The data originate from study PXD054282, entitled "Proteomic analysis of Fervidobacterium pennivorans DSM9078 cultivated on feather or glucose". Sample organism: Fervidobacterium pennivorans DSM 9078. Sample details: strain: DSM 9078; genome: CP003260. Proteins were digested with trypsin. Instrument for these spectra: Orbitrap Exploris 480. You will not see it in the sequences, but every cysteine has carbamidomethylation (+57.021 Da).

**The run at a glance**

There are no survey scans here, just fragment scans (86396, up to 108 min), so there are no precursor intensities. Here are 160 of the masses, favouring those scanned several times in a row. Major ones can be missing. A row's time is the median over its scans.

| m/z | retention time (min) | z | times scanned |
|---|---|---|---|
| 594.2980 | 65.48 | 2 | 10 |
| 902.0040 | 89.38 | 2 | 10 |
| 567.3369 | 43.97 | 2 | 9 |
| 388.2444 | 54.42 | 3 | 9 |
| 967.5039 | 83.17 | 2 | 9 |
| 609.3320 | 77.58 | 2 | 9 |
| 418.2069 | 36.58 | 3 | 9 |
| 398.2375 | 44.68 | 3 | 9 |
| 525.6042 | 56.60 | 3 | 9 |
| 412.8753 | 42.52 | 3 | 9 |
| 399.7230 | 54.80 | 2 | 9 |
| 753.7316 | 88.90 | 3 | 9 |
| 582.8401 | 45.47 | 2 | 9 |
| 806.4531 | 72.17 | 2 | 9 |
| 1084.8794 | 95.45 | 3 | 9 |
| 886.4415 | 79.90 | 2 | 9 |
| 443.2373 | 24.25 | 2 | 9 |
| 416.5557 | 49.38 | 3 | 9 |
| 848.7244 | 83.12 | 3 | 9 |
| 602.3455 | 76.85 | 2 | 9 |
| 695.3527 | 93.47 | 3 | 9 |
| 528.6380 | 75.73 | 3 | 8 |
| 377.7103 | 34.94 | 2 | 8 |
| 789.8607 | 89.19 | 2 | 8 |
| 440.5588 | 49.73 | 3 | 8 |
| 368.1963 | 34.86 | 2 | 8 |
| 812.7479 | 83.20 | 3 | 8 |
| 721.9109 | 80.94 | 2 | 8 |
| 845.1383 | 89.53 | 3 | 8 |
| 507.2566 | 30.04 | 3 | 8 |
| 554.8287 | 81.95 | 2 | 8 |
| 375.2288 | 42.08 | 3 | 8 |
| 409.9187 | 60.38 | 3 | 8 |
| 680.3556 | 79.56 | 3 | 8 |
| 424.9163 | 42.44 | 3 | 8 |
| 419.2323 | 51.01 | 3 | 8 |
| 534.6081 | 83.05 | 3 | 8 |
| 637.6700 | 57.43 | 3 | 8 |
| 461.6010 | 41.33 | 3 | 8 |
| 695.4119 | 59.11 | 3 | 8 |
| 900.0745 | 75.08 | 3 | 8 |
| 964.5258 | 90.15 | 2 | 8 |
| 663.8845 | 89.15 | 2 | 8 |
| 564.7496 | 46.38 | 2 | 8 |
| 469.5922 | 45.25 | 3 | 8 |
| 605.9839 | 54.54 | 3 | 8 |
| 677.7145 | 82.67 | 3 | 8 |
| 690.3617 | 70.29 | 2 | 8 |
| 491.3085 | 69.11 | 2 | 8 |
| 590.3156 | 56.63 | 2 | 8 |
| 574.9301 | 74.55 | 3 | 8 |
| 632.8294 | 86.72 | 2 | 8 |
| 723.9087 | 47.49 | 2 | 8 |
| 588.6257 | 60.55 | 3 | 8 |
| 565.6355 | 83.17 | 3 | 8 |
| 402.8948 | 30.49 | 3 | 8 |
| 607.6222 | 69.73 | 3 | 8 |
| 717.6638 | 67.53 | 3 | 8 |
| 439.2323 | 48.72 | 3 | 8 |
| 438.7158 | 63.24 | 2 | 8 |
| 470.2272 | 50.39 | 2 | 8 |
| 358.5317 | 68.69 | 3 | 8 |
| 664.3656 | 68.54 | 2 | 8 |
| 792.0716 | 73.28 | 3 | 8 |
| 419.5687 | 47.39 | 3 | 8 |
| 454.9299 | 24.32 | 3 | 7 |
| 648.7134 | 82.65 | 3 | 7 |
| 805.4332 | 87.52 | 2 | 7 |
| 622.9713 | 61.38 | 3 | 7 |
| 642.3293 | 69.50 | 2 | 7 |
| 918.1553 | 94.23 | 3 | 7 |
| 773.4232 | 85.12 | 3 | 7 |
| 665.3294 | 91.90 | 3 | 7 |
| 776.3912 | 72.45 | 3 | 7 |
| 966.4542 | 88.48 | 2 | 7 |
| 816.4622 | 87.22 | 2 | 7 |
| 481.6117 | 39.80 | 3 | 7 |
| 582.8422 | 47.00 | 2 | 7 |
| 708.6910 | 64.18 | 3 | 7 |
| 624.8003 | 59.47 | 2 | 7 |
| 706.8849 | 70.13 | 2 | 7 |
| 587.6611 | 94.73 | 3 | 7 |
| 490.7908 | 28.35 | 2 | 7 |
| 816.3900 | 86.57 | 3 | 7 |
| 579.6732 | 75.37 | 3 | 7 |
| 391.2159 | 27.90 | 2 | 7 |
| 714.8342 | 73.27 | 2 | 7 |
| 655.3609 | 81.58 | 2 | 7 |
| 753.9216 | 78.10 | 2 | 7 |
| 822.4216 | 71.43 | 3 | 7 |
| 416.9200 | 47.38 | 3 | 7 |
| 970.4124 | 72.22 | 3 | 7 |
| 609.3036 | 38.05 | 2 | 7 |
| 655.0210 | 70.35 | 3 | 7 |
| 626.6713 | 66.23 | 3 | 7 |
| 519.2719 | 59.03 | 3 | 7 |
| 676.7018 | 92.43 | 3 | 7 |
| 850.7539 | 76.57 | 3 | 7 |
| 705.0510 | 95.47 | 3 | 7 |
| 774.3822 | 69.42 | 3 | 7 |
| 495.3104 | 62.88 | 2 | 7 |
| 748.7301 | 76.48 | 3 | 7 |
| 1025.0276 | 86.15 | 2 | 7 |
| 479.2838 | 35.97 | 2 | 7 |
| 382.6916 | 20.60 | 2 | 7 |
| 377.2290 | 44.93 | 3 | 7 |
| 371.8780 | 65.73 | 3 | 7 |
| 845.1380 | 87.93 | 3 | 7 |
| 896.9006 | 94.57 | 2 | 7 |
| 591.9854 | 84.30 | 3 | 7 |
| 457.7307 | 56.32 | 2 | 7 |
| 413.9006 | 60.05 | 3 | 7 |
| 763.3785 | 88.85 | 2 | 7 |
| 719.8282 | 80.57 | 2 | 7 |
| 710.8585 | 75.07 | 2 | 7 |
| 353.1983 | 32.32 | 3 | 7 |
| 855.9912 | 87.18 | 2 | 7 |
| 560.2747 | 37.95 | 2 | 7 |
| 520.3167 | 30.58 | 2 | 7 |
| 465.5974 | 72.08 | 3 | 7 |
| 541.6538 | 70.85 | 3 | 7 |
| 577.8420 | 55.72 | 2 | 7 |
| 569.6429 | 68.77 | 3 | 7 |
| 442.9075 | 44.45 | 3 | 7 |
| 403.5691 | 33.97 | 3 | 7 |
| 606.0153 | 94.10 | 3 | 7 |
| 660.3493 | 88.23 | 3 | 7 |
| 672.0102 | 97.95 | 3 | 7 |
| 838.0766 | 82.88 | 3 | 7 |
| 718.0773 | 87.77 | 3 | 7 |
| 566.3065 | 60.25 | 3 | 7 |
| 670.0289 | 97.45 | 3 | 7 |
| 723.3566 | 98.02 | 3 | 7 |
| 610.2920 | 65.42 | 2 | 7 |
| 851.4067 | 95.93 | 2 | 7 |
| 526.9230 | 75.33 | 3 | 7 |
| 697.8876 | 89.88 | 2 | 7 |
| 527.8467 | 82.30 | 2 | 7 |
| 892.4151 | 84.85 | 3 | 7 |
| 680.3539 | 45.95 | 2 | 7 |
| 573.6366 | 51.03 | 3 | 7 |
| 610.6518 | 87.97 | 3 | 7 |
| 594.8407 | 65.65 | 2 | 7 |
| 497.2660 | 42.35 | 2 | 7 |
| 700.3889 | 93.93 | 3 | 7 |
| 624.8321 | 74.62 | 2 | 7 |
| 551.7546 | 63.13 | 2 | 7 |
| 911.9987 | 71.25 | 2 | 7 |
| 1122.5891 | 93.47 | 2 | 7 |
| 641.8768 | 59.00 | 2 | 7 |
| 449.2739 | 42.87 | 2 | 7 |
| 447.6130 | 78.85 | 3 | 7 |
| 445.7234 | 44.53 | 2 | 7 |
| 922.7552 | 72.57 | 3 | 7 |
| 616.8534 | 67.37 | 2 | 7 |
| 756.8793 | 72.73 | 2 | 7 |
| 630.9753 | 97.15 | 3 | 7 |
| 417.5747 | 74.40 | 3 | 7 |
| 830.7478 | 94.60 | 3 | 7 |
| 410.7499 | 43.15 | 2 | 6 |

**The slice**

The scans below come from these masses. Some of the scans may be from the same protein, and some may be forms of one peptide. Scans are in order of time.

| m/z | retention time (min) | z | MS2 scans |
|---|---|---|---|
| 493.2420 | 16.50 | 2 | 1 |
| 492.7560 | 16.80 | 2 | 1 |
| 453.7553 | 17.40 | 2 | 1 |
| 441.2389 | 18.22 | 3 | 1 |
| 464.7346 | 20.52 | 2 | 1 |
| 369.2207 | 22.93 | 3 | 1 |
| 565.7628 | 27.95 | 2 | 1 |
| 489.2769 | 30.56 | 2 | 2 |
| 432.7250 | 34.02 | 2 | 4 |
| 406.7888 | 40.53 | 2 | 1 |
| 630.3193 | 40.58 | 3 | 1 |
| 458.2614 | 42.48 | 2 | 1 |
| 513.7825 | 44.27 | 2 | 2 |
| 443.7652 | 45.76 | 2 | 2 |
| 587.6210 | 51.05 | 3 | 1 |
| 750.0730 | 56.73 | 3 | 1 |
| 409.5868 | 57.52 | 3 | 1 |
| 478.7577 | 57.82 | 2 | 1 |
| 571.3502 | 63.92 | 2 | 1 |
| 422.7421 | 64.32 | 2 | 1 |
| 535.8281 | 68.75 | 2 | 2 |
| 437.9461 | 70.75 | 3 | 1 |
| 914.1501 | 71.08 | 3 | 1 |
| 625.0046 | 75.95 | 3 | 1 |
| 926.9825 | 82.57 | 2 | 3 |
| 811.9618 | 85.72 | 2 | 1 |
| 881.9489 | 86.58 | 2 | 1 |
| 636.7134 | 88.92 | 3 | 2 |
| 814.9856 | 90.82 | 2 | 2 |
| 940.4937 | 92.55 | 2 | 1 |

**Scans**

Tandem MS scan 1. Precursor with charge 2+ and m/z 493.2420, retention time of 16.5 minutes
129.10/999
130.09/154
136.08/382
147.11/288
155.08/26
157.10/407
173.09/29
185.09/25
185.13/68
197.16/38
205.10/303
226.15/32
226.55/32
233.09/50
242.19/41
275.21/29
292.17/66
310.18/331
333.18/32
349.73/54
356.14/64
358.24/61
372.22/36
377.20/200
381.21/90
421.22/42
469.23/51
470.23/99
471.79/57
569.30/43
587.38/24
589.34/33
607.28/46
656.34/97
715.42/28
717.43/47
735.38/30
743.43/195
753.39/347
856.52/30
Fragment ions: y1 +K at 147.11 | y3 +GE at 333.18 | y4 +H at 470.23 | y6 +SV at 656.34 | y7 +P at 753.39 | y7++ at 377.20 | b2 +TM at 233.09 | y1-H2O at 129.10 | y1-NH3 at 130.09 | y7-H2O at 735.38 | a2 at 205.10 | PSVH internal at 421.22 | PSVHGE internal at 607.28
Proposed sequence: TMPSVHGEK - secure, 99%
Source protein: Type II secretory pathway, ATPase PulE/Tfp pilus assembly pathway, ATPase PilB (Ferpe_0377, H9UAH4)

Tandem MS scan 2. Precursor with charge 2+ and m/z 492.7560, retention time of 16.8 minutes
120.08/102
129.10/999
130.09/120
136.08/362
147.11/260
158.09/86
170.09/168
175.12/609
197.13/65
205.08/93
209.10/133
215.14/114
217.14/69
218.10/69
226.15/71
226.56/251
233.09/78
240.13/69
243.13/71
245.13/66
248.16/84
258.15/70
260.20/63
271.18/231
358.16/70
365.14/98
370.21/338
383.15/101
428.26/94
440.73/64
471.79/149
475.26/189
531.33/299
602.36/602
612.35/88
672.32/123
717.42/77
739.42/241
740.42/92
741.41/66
Fragment ions: y1 +R at 175.12 | y5 at 531.33 | y6 +A at 602.36 | y7 +H at 739.42 | y7++ at 370.21 | b3 +NMH at 383.15 | y1-NH3 at 158.09 | y2-NH3 at 245.13 | b3-H2O at 365.14 | a2 at 218.10
Proposed sequence: NMHAAVVSR - secure, 98%
Source protein: Type II secretory pathway, ATPase PulE/Tfp pilus assembly pathway, ATPase PilB (Ferpe_0377, H9UAH4)

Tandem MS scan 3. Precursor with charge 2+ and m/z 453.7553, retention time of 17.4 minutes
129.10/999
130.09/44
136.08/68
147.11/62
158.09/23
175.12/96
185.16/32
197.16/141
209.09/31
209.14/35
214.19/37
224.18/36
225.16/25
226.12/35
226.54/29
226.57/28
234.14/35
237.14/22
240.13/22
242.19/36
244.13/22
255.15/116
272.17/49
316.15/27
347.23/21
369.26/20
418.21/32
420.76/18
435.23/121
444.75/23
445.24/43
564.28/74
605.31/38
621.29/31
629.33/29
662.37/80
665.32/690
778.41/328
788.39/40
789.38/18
Fragment ions: y1 +R at 175.12 | y2 +P at 272.17 | y3 +Y at 435.23 | y4 +E at 564.28 | y5 +T at 665.32 | y6 +I at 778.41 | b2 +KI at 242.19 | y1-NH3 at 158.09 | y2-NH3 at 255.15 | y3-NH3 at 418.21 | b2-H2O at 224.18 | b2-NH3 at 225.16 | a2 at 214.19 | p-H2O++ at 444.75 | p-NH3++ at 445.24 | imm Y at 136.08
Proposed sequence: KITEYPR - secure, 99%
Source protein: Type II secretory pathway, ATPase PulE/Tfp pilus assembly pathway, ATPase PilB (Ferpe_0377, H9UAH4)

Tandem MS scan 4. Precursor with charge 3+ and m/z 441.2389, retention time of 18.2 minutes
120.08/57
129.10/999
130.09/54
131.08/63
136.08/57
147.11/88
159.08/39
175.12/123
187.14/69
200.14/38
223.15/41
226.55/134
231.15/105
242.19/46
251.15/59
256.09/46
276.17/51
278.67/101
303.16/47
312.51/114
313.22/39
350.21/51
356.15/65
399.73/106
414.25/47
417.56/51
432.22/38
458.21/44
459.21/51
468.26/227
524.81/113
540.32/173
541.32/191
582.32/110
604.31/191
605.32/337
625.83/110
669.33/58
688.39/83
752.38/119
Fragment ions: y1 +R at 175.12 | y4++ +PQR at 278.67 | y6++ +IE at 399.73 | y7++ +H at 468.26 | y8++ +I at 524.81 | y8+++ at 350.21 | y9++ +D at 582.32 | y10++ +S at 625.83 | y10+++ at 417.56 | b2 +AS at 159.08 | b3-H2O at 256.09 | a2 at 131.08
Proposed sequence: ASDIHIEPQRR - secure, 99%
Source protein: Type II secretory pathway, ATPase PulE/Tfp pilus assembly pathway, ATPase PilB (Ferpe_0377, H9UAH4)

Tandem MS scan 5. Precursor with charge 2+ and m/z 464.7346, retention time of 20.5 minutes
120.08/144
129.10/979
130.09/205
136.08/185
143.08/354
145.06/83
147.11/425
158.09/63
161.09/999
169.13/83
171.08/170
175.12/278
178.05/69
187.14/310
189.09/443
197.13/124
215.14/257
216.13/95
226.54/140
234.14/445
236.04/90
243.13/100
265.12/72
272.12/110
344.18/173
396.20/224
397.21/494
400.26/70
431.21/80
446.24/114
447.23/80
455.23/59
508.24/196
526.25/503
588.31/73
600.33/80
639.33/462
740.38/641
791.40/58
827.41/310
Fragment ions: y1 +K at 147.11 | y2 +S at 234.14 | y3 +Y at 397.21 | y4 +E at 526.25 | y5 +L at 639.33 | y6 +T at 740.38 | y7 +S at 827.41 | b2 +TS at 189.09 | y1-H2O at 129.10 | y1-NH3 at 130.09 | y2-H2O at 216.13 | y4-H2O at 508.24 | b2-H2O at 171.08 | b3-H2O at 272.12 | a2 at 161.09 | TL-CO internal at 187.14 | TL-H2O internal at 197.13 | TL internal at 215.14 | LE internal at 243.13 | TLE internal at 344.18 | imm Y at 136.08
Proposed sequence: TSTLEYSK - secure, 99%
Source protein: Nucleoside-diphosphate sugar epimerase (Ferpe_0076, H9U9P5)

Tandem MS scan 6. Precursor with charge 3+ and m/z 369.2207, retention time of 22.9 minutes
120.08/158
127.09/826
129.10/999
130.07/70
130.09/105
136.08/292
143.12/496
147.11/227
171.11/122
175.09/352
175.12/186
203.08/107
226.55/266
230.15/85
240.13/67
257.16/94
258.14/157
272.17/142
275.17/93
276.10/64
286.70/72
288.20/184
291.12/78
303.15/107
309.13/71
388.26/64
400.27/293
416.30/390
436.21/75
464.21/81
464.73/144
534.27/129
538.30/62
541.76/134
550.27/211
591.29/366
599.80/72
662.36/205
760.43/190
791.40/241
Fragment ions: y1 +K at 147.11 | y3 +LR at 416.30 | y5++ +GV at 286.70 | b4 at 534.27 | b5 +G at 591.29 | y1-H2O at 129.10 | y1-NH3 at 130.09 | b2-NH3 at 303.15 | imm Y at 136.08
Proposed sequence: YRVDGVLRK - secure, 99%
Source protein: Type II secretory pathway, ATPase PulE/Tfp pilus assembly pathway, ATPase PilB (Ferpe_0377, H9UAH4)

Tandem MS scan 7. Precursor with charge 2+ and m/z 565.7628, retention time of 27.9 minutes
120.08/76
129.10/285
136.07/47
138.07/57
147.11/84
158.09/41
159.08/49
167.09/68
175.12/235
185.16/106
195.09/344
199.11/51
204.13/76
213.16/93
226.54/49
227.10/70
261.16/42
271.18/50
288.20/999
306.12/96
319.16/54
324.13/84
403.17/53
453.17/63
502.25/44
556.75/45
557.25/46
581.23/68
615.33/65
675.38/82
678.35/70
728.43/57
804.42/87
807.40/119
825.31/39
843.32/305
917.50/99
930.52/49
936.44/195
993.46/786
Fragment ions: y1 +R at 175.12 | y2 +L at 288.20 | y5 +QFD at 678.35 | y6 +E at 807.40 | y7 +E at 936.44 | y8 +G at 993.46 | b2 +HG at 195.09 | b3 +E at 324.13 | b4 +E at 453.17 | b5 +Q at 581.23 | b7 +FD at 843.32 | y1-NH3 at 158.09 | y2-NH3 at 271.18 | b3-H2O at 306.12 | b7-H2O at 825.31 | a2 at 167.09 | p-H2O++ at 556.75 | p-NH3++ at 557.25 | imm F at 120.08
Proposed sequence: HGEEQFDLR - secure, 99%
Source protein: Type II secretory pathway, ATPase PulE/Tfp pilus assembly pathway, ATPase PilB (Ferpe_0377, H9UAH4)

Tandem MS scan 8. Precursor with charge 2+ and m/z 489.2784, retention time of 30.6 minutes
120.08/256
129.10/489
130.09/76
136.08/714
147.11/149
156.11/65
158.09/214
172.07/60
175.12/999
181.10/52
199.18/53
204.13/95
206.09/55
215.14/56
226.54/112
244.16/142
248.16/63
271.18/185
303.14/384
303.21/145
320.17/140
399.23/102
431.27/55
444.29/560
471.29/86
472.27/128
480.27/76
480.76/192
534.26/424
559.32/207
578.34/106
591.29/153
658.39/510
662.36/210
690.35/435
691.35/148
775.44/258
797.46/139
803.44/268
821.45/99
Fragment ions: y1 +R at 175.12 | y4 +GVL at 444.29 | y5 +D at 559.32 | y6 +V at 658.39 | b2 +YR at 320.17 | b4 +VD at 534.26 | b5 +G at 591.29 | b6 +V at 690.35 | b7 +L at 803.44 | y1-NH3 at 158.09 | y2-NH3 at 271.18 | y7-NH3 at 797.46 | y7-NH3++ at 399.23 | b2-NH3 at 303.14 | a6 at 662.36 | a7 at 775.44 | p-H2O++ at 480.27 | p-NH3++ at 480.76 | imm Y at 136.08
Proposed sequence: YRVDGVLR - secure, 99%
Source protein: Type II secretory pathway, ATPase PulE/Tfp pilus assembly pathway, ATPase PilB (Ferpe_0377, H9UAH4)

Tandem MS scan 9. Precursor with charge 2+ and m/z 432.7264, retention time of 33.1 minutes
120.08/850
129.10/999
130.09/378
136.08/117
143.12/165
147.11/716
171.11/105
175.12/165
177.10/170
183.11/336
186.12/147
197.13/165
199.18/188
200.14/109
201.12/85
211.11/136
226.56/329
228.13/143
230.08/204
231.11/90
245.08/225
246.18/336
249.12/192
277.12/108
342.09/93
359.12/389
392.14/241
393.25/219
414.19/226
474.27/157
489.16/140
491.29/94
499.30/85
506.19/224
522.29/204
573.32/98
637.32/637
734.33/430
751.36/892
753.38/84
Fragment ions: y1 +K at 147.11 | y2 +V at 246.18 | y3 +F at 393.25 | y4 +E at 522.29 | y5 +D at 637.32 | y6 +N at 751.36 | b2 +LN at 228.13 | y1-H2O at 129.10 | y1-NH3 at 130.09 | y6-NH3 at 734.33 | b2-NH3 at 211.11 | a2 at 200.14 | ND internal at 230.08 | DE internal at 245.08 | EF-CO internal at 249.12 | EF internal at 277.12 | NDE internal at 359.12 | DEF internal at 392.14 | NDEF internal at 506.19 | imm F at 120.08
Proposed sequence: LNDEFVK - uncertain, 50%; INDEFVK - uncertain, 50%
The I/L forms fit the peaks equally well.
Source protein: Type II secretory pathway, ATPase PulE/Tfp pilus assembly pathway, ATPase PilB (Ferpe_0377, H9UAH4)

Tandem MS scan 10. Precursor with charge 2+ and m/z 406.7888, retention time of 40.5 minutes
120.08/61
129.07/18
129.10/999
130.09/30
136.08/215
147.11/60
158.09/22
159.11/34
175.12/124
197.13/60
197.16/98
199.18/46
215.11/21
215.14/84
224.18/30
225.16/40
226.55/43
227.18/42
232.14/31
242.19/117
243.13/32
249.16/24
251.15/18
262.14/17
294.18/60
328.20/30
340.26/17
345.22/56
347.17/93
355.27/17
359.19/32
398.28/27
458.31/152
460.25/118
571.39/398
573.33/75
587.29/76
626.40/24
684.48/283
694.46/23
Fragment ions: y1 +R at 175.12 | y2 +G at 232.14 | y3 +L at 345.22 | y4 +L at 458.31 | y5 +I at 571.39 | y6 +L at 684.48 | b2 +KL at 242.19 | b3 +I at 355.27 | y1-NH3 at 158.09 | y2-NH3 at 215.11 | y3-NH3 at 328.20 | b2-H2O at 224.18 | b2-NH3 at 225.16 | p-NH3++ at 398.28 | LIL internal at 340.26
Proposed sequence: KLILLGR - secure, 99%
Source protein: Nucleoside-diphosphate sugar epimerase (Ferpe_0076, H9U9P5)

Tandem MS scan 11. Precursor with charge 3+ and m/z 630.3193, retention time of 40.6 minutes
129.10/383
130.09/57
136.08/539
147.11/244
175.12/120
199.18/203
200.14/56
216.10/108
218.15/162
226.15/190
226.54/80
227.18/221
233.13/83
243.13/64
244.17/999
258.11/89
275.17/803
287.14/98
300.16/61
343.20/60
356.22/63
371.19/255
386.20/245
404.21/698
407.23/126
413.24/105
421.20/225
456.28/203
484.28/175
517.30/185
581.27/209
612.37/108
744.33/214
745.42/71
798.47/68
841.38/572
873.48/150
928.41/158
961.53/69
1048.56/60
Fragment ions: y1 +R at 175.12 | y4 +NYE at 581.27 | y5 +Y at 744.33 | y6 +P at 841.38 | y6++ at 421.20 | y7 +S at 928.41 | b2++ +KK at 129.10 | b7 at 798.47 | b8 +Y at 961.53 | b9 +S at 1048.56 | y2-NH3 at 287.14 | ELG internal at 300.16 | imm Y at 136.08
Proposed sequence: KKLEELGYSPYNYER - secure, 99%
Source protein: Type II secretory pathway, ATPase PulE/Tfp pilus assembly pathway, ATPase PilB (Ferpe_0377, H9UAH4)

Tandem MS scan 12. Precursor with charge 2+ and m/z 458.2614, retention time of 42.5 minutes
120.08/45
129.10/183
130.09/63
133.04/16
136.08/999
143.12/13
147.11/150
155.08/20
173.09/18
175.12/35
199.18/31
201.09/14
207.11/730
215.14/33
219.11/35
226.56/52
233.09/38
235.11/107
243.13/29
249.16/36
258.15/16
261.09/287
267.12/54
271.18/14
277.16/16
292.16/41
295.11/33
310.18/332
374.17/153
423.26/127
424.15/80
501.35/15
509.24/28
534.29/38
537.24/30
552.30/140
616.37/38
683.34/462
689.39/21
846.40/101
Fragment ions: y1 +K at 147.11 | y4 +LLQ at 501.35 | y5 +D at 616.37 | b2 +EA at 201.09 | y1-H2O at 129.10 | y1-NH3 at 130.09 | y2-NH3 at 258.15 | a2 at 173.09
Proposed sequence: EAVDLLQK - favoured, 80%
Source protein: Nucleoside-diphosphate sugar epimerase (Ferpe_0076, H9U9P5), if the peptide is right
Probable co-eluting peptide: AYMEIYK, charge 2, m/z 459.23; its peaks: b2 at 235.11 | y2 at 310.18 | y3 at 423.26 | y4 at 552.30 | y5 at 683.34 | y6 at 846.40

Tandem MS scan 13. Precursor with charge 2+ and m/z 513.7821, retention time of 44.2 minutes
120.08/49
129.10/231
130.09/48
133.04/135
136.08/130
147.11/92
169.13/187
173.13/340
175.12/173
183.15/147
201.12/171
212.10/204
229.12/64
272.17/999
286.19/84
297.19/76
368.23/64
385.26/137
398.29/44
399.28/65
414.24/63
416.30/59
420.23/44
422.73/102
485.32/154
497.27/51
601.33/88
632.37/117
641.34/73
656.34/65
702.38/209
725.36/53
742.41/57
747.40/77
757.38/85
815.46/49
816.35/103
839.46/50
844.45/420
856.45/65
Fragment ions: y1 +R at 175.12 | y2 +P at 272.17 | y5 +ITD at 601.33 | y6 +T at 702.38 | y7 +L at 815.46 | b3 +GGP at 212.10
Proposed sequence: GGPLTITDPR - secure, 99%
Source protein: Nucleoside-diphosphate sugar epimerase (Ferpe_0076, H9U9P5)

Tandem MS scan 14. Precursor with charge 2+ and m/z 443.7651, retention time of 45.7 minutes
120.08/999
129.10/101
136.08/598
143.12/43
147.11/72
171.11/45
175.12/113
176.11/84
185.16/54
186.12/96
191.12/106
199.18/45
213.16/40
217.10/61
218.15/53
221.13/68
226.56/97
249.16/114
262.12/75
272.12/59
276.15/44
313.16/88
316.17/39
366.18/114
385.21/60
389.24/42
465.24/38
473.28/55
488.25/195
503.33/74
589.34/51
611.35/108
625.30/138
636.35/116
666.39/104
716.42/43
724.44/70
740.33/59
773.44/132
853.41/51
Fragment ions: y1 +K at 147.11 | y2 +E at 276.15 | y3 +I at 389.24 | y6 +DVL at 716.42 | y7 +G at 773.44 | b2 +LG at 171.11 | b4 +DV at 385.21 | y1-H2O at 129.10 | a2 at 143.12
Proposed sequence: LGDVLIEK - probable, 90%
Source protein: Type II secretory pathway, ATPase PulE/Tfp pilus assembly pathway, ATPase PilB (Ferpe_0377, H9UAH4)
Probable co-eluting peptide: FNVLLDHPSER, charge 3, m/z 442.90; its peaks: y1 at 175.12 | b2 at 262.12 | y4 at 488.25 | y5 at 625.30 | y6 at 740.33 | y7 at 853.41

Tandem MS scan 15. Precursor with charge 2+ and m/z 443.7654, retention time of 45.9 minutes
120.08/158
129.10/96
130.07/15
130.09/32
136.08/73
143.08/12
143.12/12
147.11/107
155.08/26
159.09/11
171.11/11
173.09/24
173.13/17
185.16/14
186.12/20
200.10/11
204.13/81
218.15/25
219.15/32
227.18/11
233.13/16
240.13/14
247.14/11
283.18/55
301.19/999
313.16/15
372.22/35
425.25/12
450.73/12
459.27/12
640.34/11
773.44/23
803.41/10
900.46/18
The same precursor as scan 14 and at about the same time. Recurring here: scan 14's b2, y1 and y7.
Fragment ions: y1 +K at 147.11 | y7 at 773.44 | b2 +LG at 171.11 | y1-H2O at 129.10 | y1-NH3 at 130.09 | a2 at 143.12
Proposed sequence: LGDVLIEK - probable, 90%
Source protein: Type II secretory pathway, ATPase PulE/Tfp pilus assembly pathway, ATPase PilB (Ferpe_0377, H9UAH4)

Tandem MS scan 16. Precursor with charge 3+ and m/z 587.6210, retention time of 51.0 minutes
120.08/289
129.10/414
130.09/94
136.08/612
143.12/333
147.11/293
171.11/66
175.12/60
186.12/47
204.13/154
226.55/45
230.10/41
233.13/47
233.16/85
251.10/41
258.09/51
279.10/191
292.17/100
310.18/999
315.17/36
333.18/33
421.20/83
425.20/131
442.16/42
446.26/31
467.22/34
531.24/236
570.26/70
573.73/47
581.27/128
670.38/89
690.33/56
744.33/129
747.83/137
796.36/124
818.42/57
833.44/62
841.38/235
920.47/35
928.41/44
Relative to scan 11, this peptide measures about 128.09 Da lighter. The peaks in common include scan 11's y1, y4, y5, y6, y6++ and y7. Shifted by that mass: that scan's b7 to 670.38 (b6 here), b8 to 833.44 (b7 here), b9 to 920.47 (b8 here).
Fragment ions: y1 +R at 175.12 | y3 +YE at 467.22 | y4 +N at 581.27 | y5 +Y at 744.33 | y6 +P at 841.38 | y6++ at 421.20 | y7 +S at 928.41 | b6 at 670.38 | b7 +Y at 833.44 | b8 +S at 920.47 | imm Y at 136.08
Proposed sequence: KLEELGYSPYNYER - secure, 99%
Source protein: Type II secretory pathway, ATPase PulE/Tfp pilus assembly pathway, ATPase PilB (Ferpe_0377, H9UAH4)
Probable co-eluting peptide: GLPCENCLKEDIEGK, charge 3, m/z 587.94; its peaks: y1 at 147.11 | b2 at 171.11 | y2 at 204.13 | y3 at 333.18 | y4 at 446.26 | y6 at 690.33 | y7 at 818.42

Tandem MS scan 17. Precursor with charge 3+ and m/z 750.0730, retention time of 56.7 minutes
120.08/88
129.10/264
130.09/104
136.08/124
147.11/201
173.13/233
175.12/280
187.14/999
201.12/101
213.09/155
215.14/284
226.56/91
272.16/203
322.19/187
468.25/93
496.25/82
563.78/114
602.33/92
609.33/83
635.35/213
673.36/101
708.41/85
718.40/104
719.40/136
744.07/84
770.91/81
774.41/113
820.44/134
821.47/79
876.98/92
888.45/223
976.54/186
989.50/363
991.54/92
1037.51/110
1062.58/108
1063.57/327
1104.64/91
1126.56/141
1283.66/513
Fragment ions: y1 +R at 175.12 | y6 at 602.33 | y7 +A at 673.36 | y8 +T at 774.41 | y9 +N at 888.45 | y10 +T at 989.50 | y11 +H at 1126.56 | y11++ at 563.78 | y15++ at 770.91 | y16++ +V at 820.44 | y17++ +L at 876.98 | b2 +SL at 201.12 | b5 +TGH at 496.25 | b6 +L at 609.33 | b7 +V at 708.41 | b11-H2O at 1104.64 | a2 at 173.13 | a5 at 468.25 | p-H2O+++ at 744.07 | LTG internal at 272.16
Proposed sequence: SLTGHLVLSTLHTNTAAGAIDR - secure, 99%
Source protein: Type II secretory pathway, ATPase PulE/Tfp pilus assembly pathway, ATPase PilB (Ferpe_0377, H9UAH4)

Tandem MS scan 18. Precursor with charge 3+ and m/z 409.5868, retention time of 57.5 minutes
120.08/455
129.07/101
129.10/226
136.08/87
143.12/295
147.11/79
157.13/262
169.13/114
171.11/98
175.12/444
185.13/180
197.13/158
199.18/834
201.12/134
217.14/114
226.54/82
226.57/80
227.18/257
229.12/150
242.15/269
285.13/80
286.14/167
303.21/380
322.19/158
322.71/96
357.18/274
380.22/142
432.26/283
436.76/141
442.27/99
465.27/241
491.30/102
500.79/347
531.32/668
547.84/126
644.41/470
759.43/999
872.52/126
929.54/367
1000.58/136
Fragment ions: y1 +R at 175.12 | y2 +K at 303.21 | y3 +E at 432.26 | y4 +V at 531.32 | y5 +I at 644.41 | y5++ at 322.71 | y6 +D at 759.43 | y6++ at 380.22 | y7 +L at 872.52 | y7++ at 436.76 | y8 +G at 929.54 | y8++ at 465.27 | y9 +A at 1000.58 | y9++ at 500.79 | b2 +IL at 227.18 | a2 at 199.18 | AG internal at 129.07 | GL-CO internal at 143.12 | LA-CO internal at 157.13 | GL internal at 171.11 | LA internal at 185.13 | LD-CO internal at 201.12 | LD internal at 229.12 | LAG internal at 242.15 | GLD internal at 286.14 | AGLD internal at 357.18
Proposed sequence: ILAGLDIVEKR - secure, 99%
Source protein: Type II secretory pathway, ATPase PulE/Tfp pilus assembly pathway, ATPase PilB (Ferpe_0377, H9UAH4)

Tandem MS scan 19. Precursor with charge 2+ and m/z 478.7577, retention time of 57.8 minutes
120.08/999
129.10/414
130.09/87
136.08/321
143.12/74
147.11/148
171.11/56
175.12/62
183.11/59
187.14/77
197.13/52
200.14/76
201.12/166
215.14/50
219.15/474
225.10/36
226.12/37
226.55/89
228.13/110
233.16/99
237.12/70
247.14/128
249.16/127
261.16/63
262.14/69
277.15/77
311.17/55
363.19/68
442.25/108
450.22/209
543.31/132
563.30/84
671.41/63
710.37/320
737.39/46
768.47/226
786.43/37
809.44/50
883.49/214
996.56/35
Fragment ions: y1 +K at 147.11 | y2 +D at 262.14 | y3 +T at 363.19 | y4 +S at 450.22 | y5 +I at 563.30 | y6 +F at 710.37 | y7 +V at 809.44 | b2 +FV at 247.14 | y1-H2O at 129.10 | y1-NH3 at 130.09 | a2 at 219.15 | IS-H2O internal at 183.11 | IS internal at 201.12 | FI-CO internal at 233.16 | FI internal at 261.16 | imm F at 120.08
Proposed sequence: FVFISTDK - secure, 99%
Source protein: Nucleoside-diphosphate sugar epimerase (Ferpe_0076, H9U9P5)

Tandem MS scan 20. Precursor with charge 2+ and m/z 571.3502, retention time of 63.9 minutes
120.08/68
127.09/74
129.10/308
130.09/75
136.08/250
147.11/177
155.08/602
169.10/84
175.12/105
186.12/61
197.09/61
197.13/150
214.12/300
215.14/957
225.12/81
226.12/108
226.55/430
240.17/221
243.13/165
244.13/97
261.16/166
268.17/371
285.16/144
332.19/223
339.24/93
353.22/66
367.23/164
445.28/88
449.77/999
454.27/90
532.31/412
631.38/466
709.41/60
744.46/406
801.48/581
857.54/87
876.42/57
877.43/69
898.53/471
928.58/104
Fragment ions: y1 +K at 147.11 | y7 at 744.46 | y8 +L at 857.54 | y9 +A at 928.58 | b2 +VN at 214.12 | b3 +A at 285.16 | y1-H2O at 129.10 | y1-NH3 at 130.09 | b2-NH3 at 197.09 | a2 at 186.12
Proposed sequence: VNALGTINLVK - probable, 90%
Source protein: Nucleoside-diphosphate sugar epimerase (Ferpe_0076, H9U9P5)
Probable co-eluting peptide: ELPGIVSIANK, charge 2, m/z 570.83; its peaks: b2 at 243.13 | y2 at 261.16 | y3 at 332.19 | y4 at 445.28 | y5 at 532.31 | y6 at 631.38 | y8 at 801.48 | y9 at 898.53

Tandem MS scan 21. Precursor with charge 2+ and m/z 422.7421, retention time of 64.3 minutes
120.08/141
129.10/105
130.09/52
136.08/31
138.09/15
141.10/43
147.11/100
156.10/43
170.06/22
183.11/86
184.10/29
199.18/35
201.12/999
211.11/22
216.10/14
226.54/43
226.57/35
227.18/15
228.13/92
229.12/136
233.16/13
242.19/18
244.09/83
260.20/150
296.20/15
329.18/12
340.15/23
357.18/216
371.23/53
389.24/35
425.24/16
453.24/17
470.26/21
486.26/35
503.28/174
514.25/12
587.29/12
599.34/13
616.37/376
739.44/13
Fragment ions: y1 +K at 147.11 | y2 +L at 260.20 | y3 +E at 389.24 | y4 +N at 503.28 | y5 +I at 616.37 | b2 +DL at 229.12 | y1-H2O at 129.10 | y1-NH3 at 130.09 | y2-H2O at 242.19 | y3-H2O at 371.23 | y4-NH3 at 486.26 | y5-NH3 at 599.34 | b2-H2O at 211.11 | a2 at 201.12 | LI-CO internal at 199.18 | NE-CO internal at 216.10 | LI internal at 227.18 | IN internal at 228.13 | NE internal at 244.09 | INE internal at 357.18 | LINE internal at 470.26
Proposed sequence: DLINELK - favoured, 75%; DLLNELK - outside chance, 25%
The I/L forms fit the peaks equally well.
Source protein: Type II secretory pathway, ATPase PulE/Tfp pilus assembly pathway, ATPase PilB (Ferpe_0377, H9UAH4)

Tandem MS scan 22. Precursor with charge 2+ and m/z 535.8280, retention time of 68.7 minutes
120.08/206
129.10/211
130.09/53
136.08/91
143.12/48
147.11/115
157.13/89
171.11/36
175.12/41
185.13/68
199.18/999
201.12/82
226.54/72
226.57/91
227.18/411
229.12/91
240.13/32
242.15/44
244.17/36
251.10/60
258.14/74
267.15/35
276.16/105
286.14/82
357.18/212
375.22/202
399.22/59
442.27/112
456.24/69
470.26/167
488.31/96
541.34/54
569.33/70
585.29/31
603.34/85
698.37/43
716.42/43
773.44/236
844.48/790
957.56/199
Compared with scan 18, the neutral mass is about 156.10 Da lighter. Shared peaks include scan 18's b2. Moved by the same mass: that scan's y2 to 147.11 (y1 here), y3 to 276.16 (y2 here), y4 to 375.22 (y3 here), y5 to 488.31 (y4 here), y6 to 603.34 (y5 here).
Fragment ions: y1 +K at 147.11 | y2 +E at 276.16 | y3 +V at 375.22 | y4 +I at 488.31 | y5 +D at 603.34 | y6 +L at 716.42 | y7 +G at 773.44 | y8 +A at 844.48 | y9 +L at 957.56 | b2 +IL at 227.18 | y1-H2O at 129.10 | y1-NH3 at 130.09 | y2-H2O at 258.14 | a2 at 199.18 | GL-CO internal at 143.12 | LA-CO internal at 157.13 | GL internal at 171.11 | LA internal at 185.13 | LD-CO internal at 201.12 | LD internal at 229.12 | LAG internal at 242.15 | GLD internal at 286.14 | AGLD internal at 357.18 | GLDI internal at 399.22
Proposed sequence: ILAGLDIVEK - secure, 99%
Source protein: Type II secretory pathway, ATPase PulE/Tfp pilus assembly pathway, ATPase PilB (Ferpe_0377, H9UAH4)

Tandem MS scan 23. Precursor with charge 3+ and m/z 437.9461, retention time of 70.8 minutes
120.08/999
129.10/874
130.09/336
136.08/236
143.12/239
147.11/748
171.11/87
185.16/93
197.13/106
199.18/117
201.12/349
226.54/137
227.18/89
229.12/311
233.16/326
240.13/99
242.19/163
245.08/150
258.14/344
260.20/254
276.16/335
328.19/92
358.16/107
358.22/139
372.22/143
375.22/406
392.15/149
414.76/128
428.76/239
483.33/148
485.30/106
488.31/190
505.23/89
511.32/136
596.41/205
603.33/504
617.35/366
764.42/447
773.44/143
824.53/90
Relative to scan 22, this peptide measures about 241.18 Da heavier. Recurring here: scan 22's y1, y2, y3, y4, y5 and y7.
Fragment ions: y1 +K at 147.11 | y2 +E at 276.16 | y3 +V at 375.22 | y4 +I at 488.31 | y5 +D at 603.33 | y7 +GL at 773.44 | b2 +IK at 242.19 | b6 at 596.41 | b8 +LD at 824.53 | y1-H2O at 129.10 | y1-NH3 at 130.09 | y2-H2O at 258.14 | DIV internal at 328.19
Proposed sequence: IKILAGLDIVEK - secure, 99%
Source protein: Type II secretory pathway, ATPase PulE/Tfp pilus assembly pathway, ATPase PilB (Ferpe_0377, H9UAH4)

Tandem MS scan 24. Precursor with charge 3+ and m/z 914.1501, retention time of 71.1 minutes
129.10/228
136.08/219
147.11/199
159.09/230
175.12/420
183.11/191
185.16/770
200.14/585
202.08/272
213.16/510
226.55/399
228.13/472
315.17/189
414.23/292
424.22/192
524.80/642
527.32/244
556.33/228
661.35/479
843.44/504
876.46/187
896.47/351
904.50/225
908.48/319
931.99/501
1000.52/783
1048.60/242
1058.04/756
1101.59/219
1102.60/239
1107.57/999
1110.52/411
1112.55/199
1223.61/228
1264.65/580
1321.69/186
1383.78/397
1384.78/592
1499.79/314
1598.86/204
Fragment ions: y1 +R at 175.12 | y4 +PQR at 556.33 | y8 at 1048.60 | y8++ at 524.80 | y11 +ASD at 1321.69 | y11++ at 661.35 | y15++ at 896.47 | y16++ +A at 931.99 | y17++ +H at 1000.52 | y18++ +D at 1058.04 | y19++ +V at 1107.57 | y22++ +SNI at 1264.65 | y22+++ at 843.44 | b2 +LV at 213.16 | b4 +SN at 414.23 | b5 +I at 527.32 | a2 at 185.16 | p-NH3+++ at 908.48 | NI-CO internal at 200.14 | SN internal at 202.08 | NI internal at 228.13 | SNI internal at 315.17
Proposed sequence: LVSNIVDHAIELDASDIHIEPQRR - probable, 90%
Source protein: Type II secretory pathway, ATPase PulE/Tfp pilus assembly pathway, ATPase PilB (Ferpe_0377, H9UAH4)

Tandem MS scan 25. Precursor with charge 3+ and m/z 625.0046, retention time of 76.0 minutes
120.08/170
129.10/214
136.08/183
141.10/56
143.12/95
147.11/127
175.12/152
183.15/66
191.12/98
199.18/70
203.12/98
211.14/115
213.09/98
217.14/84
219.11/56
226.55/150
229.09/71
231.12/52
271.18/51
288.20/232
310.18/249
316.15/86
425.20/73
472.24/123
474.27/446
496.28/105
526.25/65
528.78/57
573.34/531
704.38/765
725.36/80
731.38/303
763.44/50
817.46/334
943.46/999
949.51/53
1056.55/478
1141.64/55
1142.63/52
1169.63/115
Fragment ions: y1 +R at 175.12 | y2 +I at 288.20 | y4 +GE at 474.27 | y5 +V at 573.34 | y6 +M at 704.38 | y7 +I at 817.46 | y10 +PDI at 1142.63 | b2 +AF at 219.11 | b6 at 731.38 | b8 +PD at 943.46 | b8++ at 472.24 | b9 +I at 1056.55 | b9++ at 528.78 | b10 +I at 1169.63 | y2-NH3 at 271.18 | a2 at 191.12 | a10 at 1141.64 | MV-CO internal at 203.12 | DP internal at 213.09 | MV internal at 231.12 | imm F at 120.08
Proposed sequence: AFLRQDPDIIMVGEIR - secure, 99%
Source protein: Type II secretory pathway, ATPase PulE/Tfp pilus assembly pathway, ATPase PilB (Ferpe_0377, H9UAH4)

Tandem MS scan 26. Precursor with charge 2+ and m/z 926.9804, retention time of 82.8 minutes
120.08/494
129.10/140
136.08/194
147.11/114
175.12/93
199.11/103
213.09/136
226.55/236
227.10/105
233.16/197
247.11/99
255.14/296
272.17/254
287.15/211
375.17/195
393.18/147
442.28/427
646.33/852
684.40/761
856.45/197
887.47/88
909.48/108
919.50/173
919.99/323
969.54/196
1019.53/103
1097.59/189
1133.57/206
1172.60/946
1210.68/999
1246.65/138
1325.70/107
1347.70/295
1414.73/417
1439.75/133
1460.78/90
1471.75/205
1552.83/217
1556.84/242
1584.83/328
Fragment ions: y1 +K at 147.11 | y9 at 1019.53 | y10 +N at 1133.57 | y11 +L at 1246.65 | y12 +T at 1347.70 | y13 +I at 1460.78 | b3 +YTQ at 393.18 | y1-H2O at 129.10 | b2-H2O at 247.11 | b3-H2O at 375.17 | imm Y at 136.08
Proposed sequence: YTQITLNSDEIESIVK - probable, 90%
Source protein: Nucleoside-diphosphate sugar epimerase (Ferpe_0076, H9U9P5)

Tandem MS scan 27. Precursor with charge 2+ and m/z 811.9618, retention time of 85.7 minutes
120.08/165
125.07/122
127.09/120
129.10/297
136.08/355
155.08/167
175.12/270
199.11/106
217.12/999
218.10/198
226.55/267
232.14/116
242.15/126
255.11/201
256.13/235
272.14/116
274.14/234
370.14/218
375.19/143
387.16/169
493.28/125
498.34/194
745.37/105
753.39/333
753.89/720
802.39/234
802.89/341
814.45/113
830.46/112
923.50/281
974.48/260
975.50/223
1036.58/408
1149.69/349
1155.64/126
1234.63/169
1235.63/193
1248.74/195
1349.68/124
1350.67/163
Fragment ions: y2 +PT at 217.12 | y3 +G at 274.14 | y4 +T at 375.19 | b4 at 493.28 | b6 +PY at 753.39 | b8 +GI at 923.50 | b9 +L at 1036.58 | b11 +LV at 1248.74 | y2-H2O at 199.11 | y3-H2O at 256.13 | GP-CO internal at 127.09 | GP internal at 155.08 | imm Y at 136.08
Proposed sequence: LIEHPYGILLVTGPT - secure, 99%
Source protein: Type II secretory pathway, ATPase PulE/Tfp pilus assembly pathway, ATPase PilB (Ferpe_0377, H9UAH4)

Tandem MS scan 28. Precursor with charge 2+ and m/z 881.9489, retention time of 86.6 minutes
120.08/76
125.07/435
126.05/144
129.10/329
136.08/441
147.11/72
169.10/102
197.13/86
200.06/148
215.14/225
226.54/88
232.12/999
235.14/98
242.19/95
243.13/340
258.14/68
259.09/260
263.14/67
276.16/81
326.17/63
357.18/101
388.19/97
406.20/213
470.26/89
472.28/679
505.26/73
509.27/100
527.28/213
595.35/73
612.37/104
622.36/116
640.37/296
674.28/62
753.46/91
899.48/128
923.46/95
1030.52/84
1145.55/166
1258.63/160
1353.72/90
Fragment ions: y1 +K at 147.11 | y2 +E at 276.16 | y4 +PV at 472.28 | y8 at 899.48 | y9 +M at 1030.52 | y10 +D at 1145.55 | y11 +L at 1258.63 | b2 +EL at 243.13 | b3 +Y at 406.20 | b4 +V at 505.26 | y1-H2O at 129.10 | y2-H2O at 258.14 | b3-H2O at 388.19 | a2 at 215.14 | imm Y at 136.08
Proposed sequence: ELYVLDMGEQIPVEK - secure, 99%
Source protein: Nucleoside-diphosphate sugar epimerase (Ferpe_0076, H9U9P5)

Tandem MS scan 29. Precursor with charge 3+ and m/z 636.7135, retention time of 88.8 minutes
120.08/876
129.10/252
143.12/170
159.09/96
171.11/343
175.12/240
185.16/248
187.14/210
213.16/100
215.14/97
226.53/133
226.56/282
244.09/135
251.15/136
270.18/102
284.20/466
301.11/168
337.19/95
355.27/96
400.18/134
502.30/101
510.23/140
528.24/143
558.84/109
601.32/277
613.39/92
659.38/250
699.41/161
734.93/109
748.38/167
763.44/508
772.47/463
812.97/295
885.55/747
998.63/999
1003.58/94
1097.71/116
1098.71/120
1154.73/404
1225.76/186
Fragment ions: y1 +R at 175.12 | y5 at 659.38 | y6 +L at 772.47 | y7 +L at 885.55 | y8 +I at 998.63 | y9 +V at 1097.71 | y10 +G at 1154.73 | y11 +A at 1225.76 | y13++ +GD at 699.41 | y14++ +A at 734.93 | y15++ +G at 763.44 | y16++ +V at 812.97 | b2 +IG at 171.11 | b3 +I at 284.20 | a2 at 143.12 | IV-CO internal at 185.16 | IV internal at 213.16 | NE internal at 244.09 | GIV internal at 270.18 | GAGD internal at 301.11 | y9 13C at 1098.71
Proposed sequence: IGIVGAGDAGVILLNEIKR - secure, 99%
Source protein: Nucleoside-diphosphate sugar epimerase (Ferpe_0076, H9U9P5)

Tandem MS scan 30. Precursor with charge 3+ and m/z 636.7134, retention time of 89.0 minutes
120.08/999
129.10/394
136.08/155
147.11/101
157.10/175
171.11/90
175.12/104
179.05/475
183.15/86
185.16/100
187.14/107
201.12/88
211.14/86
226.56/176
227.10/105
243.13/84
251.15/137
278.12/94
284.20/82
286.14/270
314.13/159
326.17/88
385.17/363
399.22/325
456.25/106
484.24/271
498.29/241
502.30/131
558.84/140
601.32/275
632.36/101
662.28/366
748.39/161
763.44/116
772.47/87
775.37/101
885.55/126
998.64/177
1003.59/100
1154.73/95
Same precursor as scan 29 and at about the same time. Shared peaks include scan 29's b2, b3, y1, y6, y7, y8, y10 and y15++.
Fragment ions: y1 +R at 175.12 | y6 at 772.47 | y7 +L at 885.55 | y8 +I at 998.64 | y10 +GV at 1154.73 | y15++ at 763.44 | b2 +IG at 171.11 | b3 +I at 284.20
Proposed sequence: IGIVGAGDAGVILLNEIKR - probable, 90%
Source protein: Nucleoside-diphosphate sugar epimerase (Ferpe_0076, H9U9P5)

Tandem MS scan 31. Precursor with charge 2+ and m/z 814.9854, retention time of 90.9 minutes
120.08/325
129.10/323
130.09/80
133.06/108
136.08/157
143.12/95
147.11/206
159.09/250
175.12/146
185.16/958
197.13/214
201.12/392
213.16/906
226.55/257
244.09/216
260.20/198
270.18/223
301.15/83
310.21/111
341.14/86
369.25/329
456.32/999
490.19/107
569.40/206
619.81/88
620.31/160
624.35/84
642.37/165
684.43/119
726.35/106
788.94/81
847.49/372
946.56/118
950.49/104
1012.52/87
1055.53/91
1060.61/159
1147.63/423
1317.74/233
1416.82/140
Fragment ions: y1 +K at 147.11 | y2 +I at 260.20 | y4 +PV at 456.32 | y5 +I at 569.40 | y6 +D at 684.43 | y7 +Y at 847.49 | y8 +V at 946.56 | y9 +N at 1060.61 | y10 +S at 1147.63 | y12 +GI at 1317.74 | y13 +V at 1416.82 | b2 +VI at 213.16 | b4 +VG at 369.25 | y1-H2O at 129.10 | y1-NH3 at 130.09 | a2 at 185.16 | PV internal at 197.13 | IS internal at 201.12 | IVG internal at 270.18 | SNV internal at 301.15 | IPV internal at 310.21 | imm Y at 136.08
Proposed sequence: VIVGISNVYDIPVIK - secure, 99%
Source protein: Type II secretory pathway, ATPase PulE/Tfp pilus assembly pathway, ATPase PilB (Ferpe_0377, H9UAH4)

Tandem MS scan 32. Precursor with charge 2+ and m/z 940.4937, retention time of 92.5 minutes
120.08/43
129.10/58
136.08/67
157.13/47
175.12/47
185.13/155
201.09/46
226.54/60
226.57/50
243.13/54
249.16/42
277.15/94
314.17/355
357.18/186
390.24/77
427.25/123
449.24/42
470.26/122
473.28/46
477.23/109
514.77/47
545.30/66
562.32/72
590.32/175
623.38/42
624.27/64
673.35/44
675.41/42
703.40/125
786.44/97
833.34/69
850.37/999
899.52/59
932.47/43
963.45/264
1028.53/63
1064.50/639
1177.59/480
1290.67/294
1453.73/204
Fragment ions: y1 +R at 175.12 | y5 at 624.27 | y7 +PE at 850.37 | y8 +I at 963.45 | y9 +T at 1064.50 | y10 +L at 1177.59 | y11 +L at 1290.67 | y12 +Y at 1453.73 | b2 +IA at 185.13 | b3 +E at 314.17 | b4 +L at 427.25 | b5 +Y at 590.32 | b6 +L at 703.40 | y7-NH3 at 833.34 | b8-H2O at 899.52 | a2 at 157.13 | a5 at 562.32 | a6 at 675.41 | AE internal at 201.09 | EL internal at 243.13 | LY-CO internal at 249.16 | LY internal at 277.15 | LYL internal at 390.24 | AELY internal at 477.23 | imm Y at 136.08
Proposed sequence: IAELYLLTIPETCSTR - secure, 99%
Source protein: Nucleoside-diphosphate sugar epimerase (Ferpe_0076, H9U9P5)

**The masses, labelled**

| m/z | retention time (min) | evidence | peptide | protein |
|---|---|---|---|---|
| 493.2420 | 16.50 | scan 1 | TMPSVHGEK | Type II secretory pathway, ATPase PulE/Tfp pilus assembly pathway, ATPase PilB (H9UAH4) |
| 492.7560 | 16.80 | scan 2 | NMHAAVVSR | Type II secretory pathway, ATPase PulE/Tfp pilus assembly pathway, ATPase PilB (H9UAH4) |
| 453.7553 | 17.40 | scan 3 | KITEYPR | Type II secretory pathway, ATPase PulE/Tfp pilus assembly pathway, ATPase PilB (H9UAH4) |
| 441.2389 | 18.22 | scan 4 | ASDIHIEPQRR | Type II secretory pathway, ATPase PulE/Tfp pilus assembly pathway, ATPase PilB (H9UAH4) |
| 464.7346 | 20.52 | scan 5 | TSTLEYSK | Nucleoside-diphosphate sugar epimerase (H9U9P5) |
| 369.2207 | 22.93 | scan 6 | YRVDGVLRK | Type II secretory pathway, ATPase PulE/Tfp pilus assembly pathway, ATPase PilB (H9UAH4) |
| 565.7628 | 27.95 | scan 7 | HGEEQFDLR | Type II secretory pathway, ATPase PulE/Tfp pilus assembly pathway, ATPase PilB (H9UAH4) |
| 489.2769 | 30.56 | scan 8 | YRVDGVLR | Type II secretory pathway, ATPase PulE/Tfp pilus assembly pathway, ATPase PilB (H9UAH4) |
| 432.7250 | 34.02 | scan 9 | LNDEFVK (I or L uncertain) | Type II secretory pathway, ATPase PulE/Tfp pilus assembly pathway, ATPase PilB (H9UAH4) |
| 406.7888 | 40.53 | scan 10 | KLILLGR | Nucleoside-diphosphate sugar epimerase (H9U9P5) |
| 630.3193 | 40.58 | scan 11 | KKLEELGYSPYNYER | Type II secretory pathway, ATPase PulE/Tfp pilus assembly pathway, ATPase PilB (H9UAH4) |
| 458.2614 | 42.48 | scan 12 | EAVDLLQK (uncertain) | Nucleoside-diphosphate sugar epimerase (H9U9P5), if the peptide is right |
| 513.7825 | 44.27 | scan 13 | GGPLTITDPR | Nucleoside-diphosphate sugar epimerase (H9U9P5) |
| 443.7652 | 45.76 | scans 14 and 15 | LGDVLIEK | Type II secretory pathway, ATPase PulE/Tfp pilus assembly pathway, ATPase PilB (H9UAH4) |
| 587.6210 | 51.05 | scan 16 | KLEELGYSPYNYER | Type II secretory pathway, ATPase PulE/Tfp pilus assembly pathway, ATPase PilB (H9UAH4) |
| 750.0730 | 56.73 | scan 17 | SLTGHLVLSTLHTNTAAGAIDR | Type II secretory pathway, ATPase PulE/Tfp pilus assembly pathway, ATPase PilB (H9UAH4) |
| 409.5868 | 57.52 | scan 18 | ILAGLDIVEKR | Type II secretory pathway, ATPase PulE/Tfp pilus assembly pathway, ATPase PilB (H9UAH4) |
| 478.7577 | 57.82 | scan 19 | FVFISTDK | Nucleoside-diphosphate sugar epimerase (H9U9P5) |
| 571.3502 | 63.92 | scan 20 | VNALGTINLVK | Nucleoside-diphosphate sugar epimerase (H9U9P5) |
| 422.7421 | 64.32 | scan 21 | DLINELK (I or L uncertain) | Type II secretory pathway, ATPase PulE/Tfp pilus assembly pathway, ATPase PilB (H9UAH4) |
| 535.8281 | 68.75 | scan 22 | ILAGLDIVEK | Type II secretory pathway, ATPase PulE/Tfp pilus assembly pathway, ATPase PilB (H9UAH4) |
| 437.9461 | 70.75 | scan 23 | IKILAGLDIVEK | Type II secretory pathway, ATPase PulE/Tfp pilus assembly pathway, ATPase PilB (H9UAH4) |
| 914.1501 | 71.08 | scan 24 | LVSNIVDHAIELDASDIHIEPQRR | Type II secretory pathway, ATPase PulE/Tfp pilus assembly pathway, ATPase PilB (H9UAH4) |
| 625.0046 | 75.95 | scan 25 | AFLRQDPDIIMVGEIR | Type II secretory pathway, ATPase PulE/Tfp pilus assembly pathway, ATPase PilB (H9UAH4) |
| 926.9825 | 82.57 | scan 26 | YTQITLNSDEIESIVK | Nucleoside-diphosphate sugar epimerase (H9U9P5) |
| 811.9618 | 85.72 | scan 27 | LIEHPYGILLVTGPT | Type II secretory pathway, ATPase PulE/Tfp pilus assembly pathway, ATPase PilB (H9UAH4) |
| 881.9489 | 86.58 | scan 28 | ELYVLDMGEQIPVEK | Nucleoside-diphosphate sugar epimerase (H9U9P5) |
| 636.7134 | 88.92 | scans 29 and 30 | IGIVGAGDAGVILLNEIKR | Nucleoside-diphosphate sugar epimerase (H9U9P5) |
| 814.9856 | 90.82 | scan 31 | VIVGISNVYDIPVIK | Type II secretory pathway, ATPase PulE/Tfp pilus assembly pathway, ATPase PilB (H9UAH4) |
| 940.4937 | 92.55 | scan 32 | IAELYLLTIPETCSTR | Nucleoside-diphosphate sugar epimerase (H9U9P5) |

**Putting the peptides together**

- Scans 1, 2, 3, 4, 6, 7, 8, 9, 11, 14, 15, 16, 17, 18, 21, 22, 23, 24, 25, 27 and 31: 20 peptides of Type II secretory pathway, ATPase PulE/Tfp pilus assembly pathway, ATPase PilB (Ferpe_0377, H9UAH4). These scans cover residues 3-10, 66-72, 77-83, 94-108, 178-201, 207-243, 254-262, 265-273, 286-300, 304-318, 373-388 and 400-421 of its 562 residues.
- Scans 5, 10, 13, 19, 20, 26, 28, 29, 30 and 32: 9 peptides of Nucleoside-diphosphate sugar epimerase (Ferpe_0076, H9U9P5). These scans cover residues 14-21, 160-178, 322-328, 396-406, 416-423, 437-452, 479-488, 514-528 and 579-594 of its 623 residues. Scan 12 may belong here too.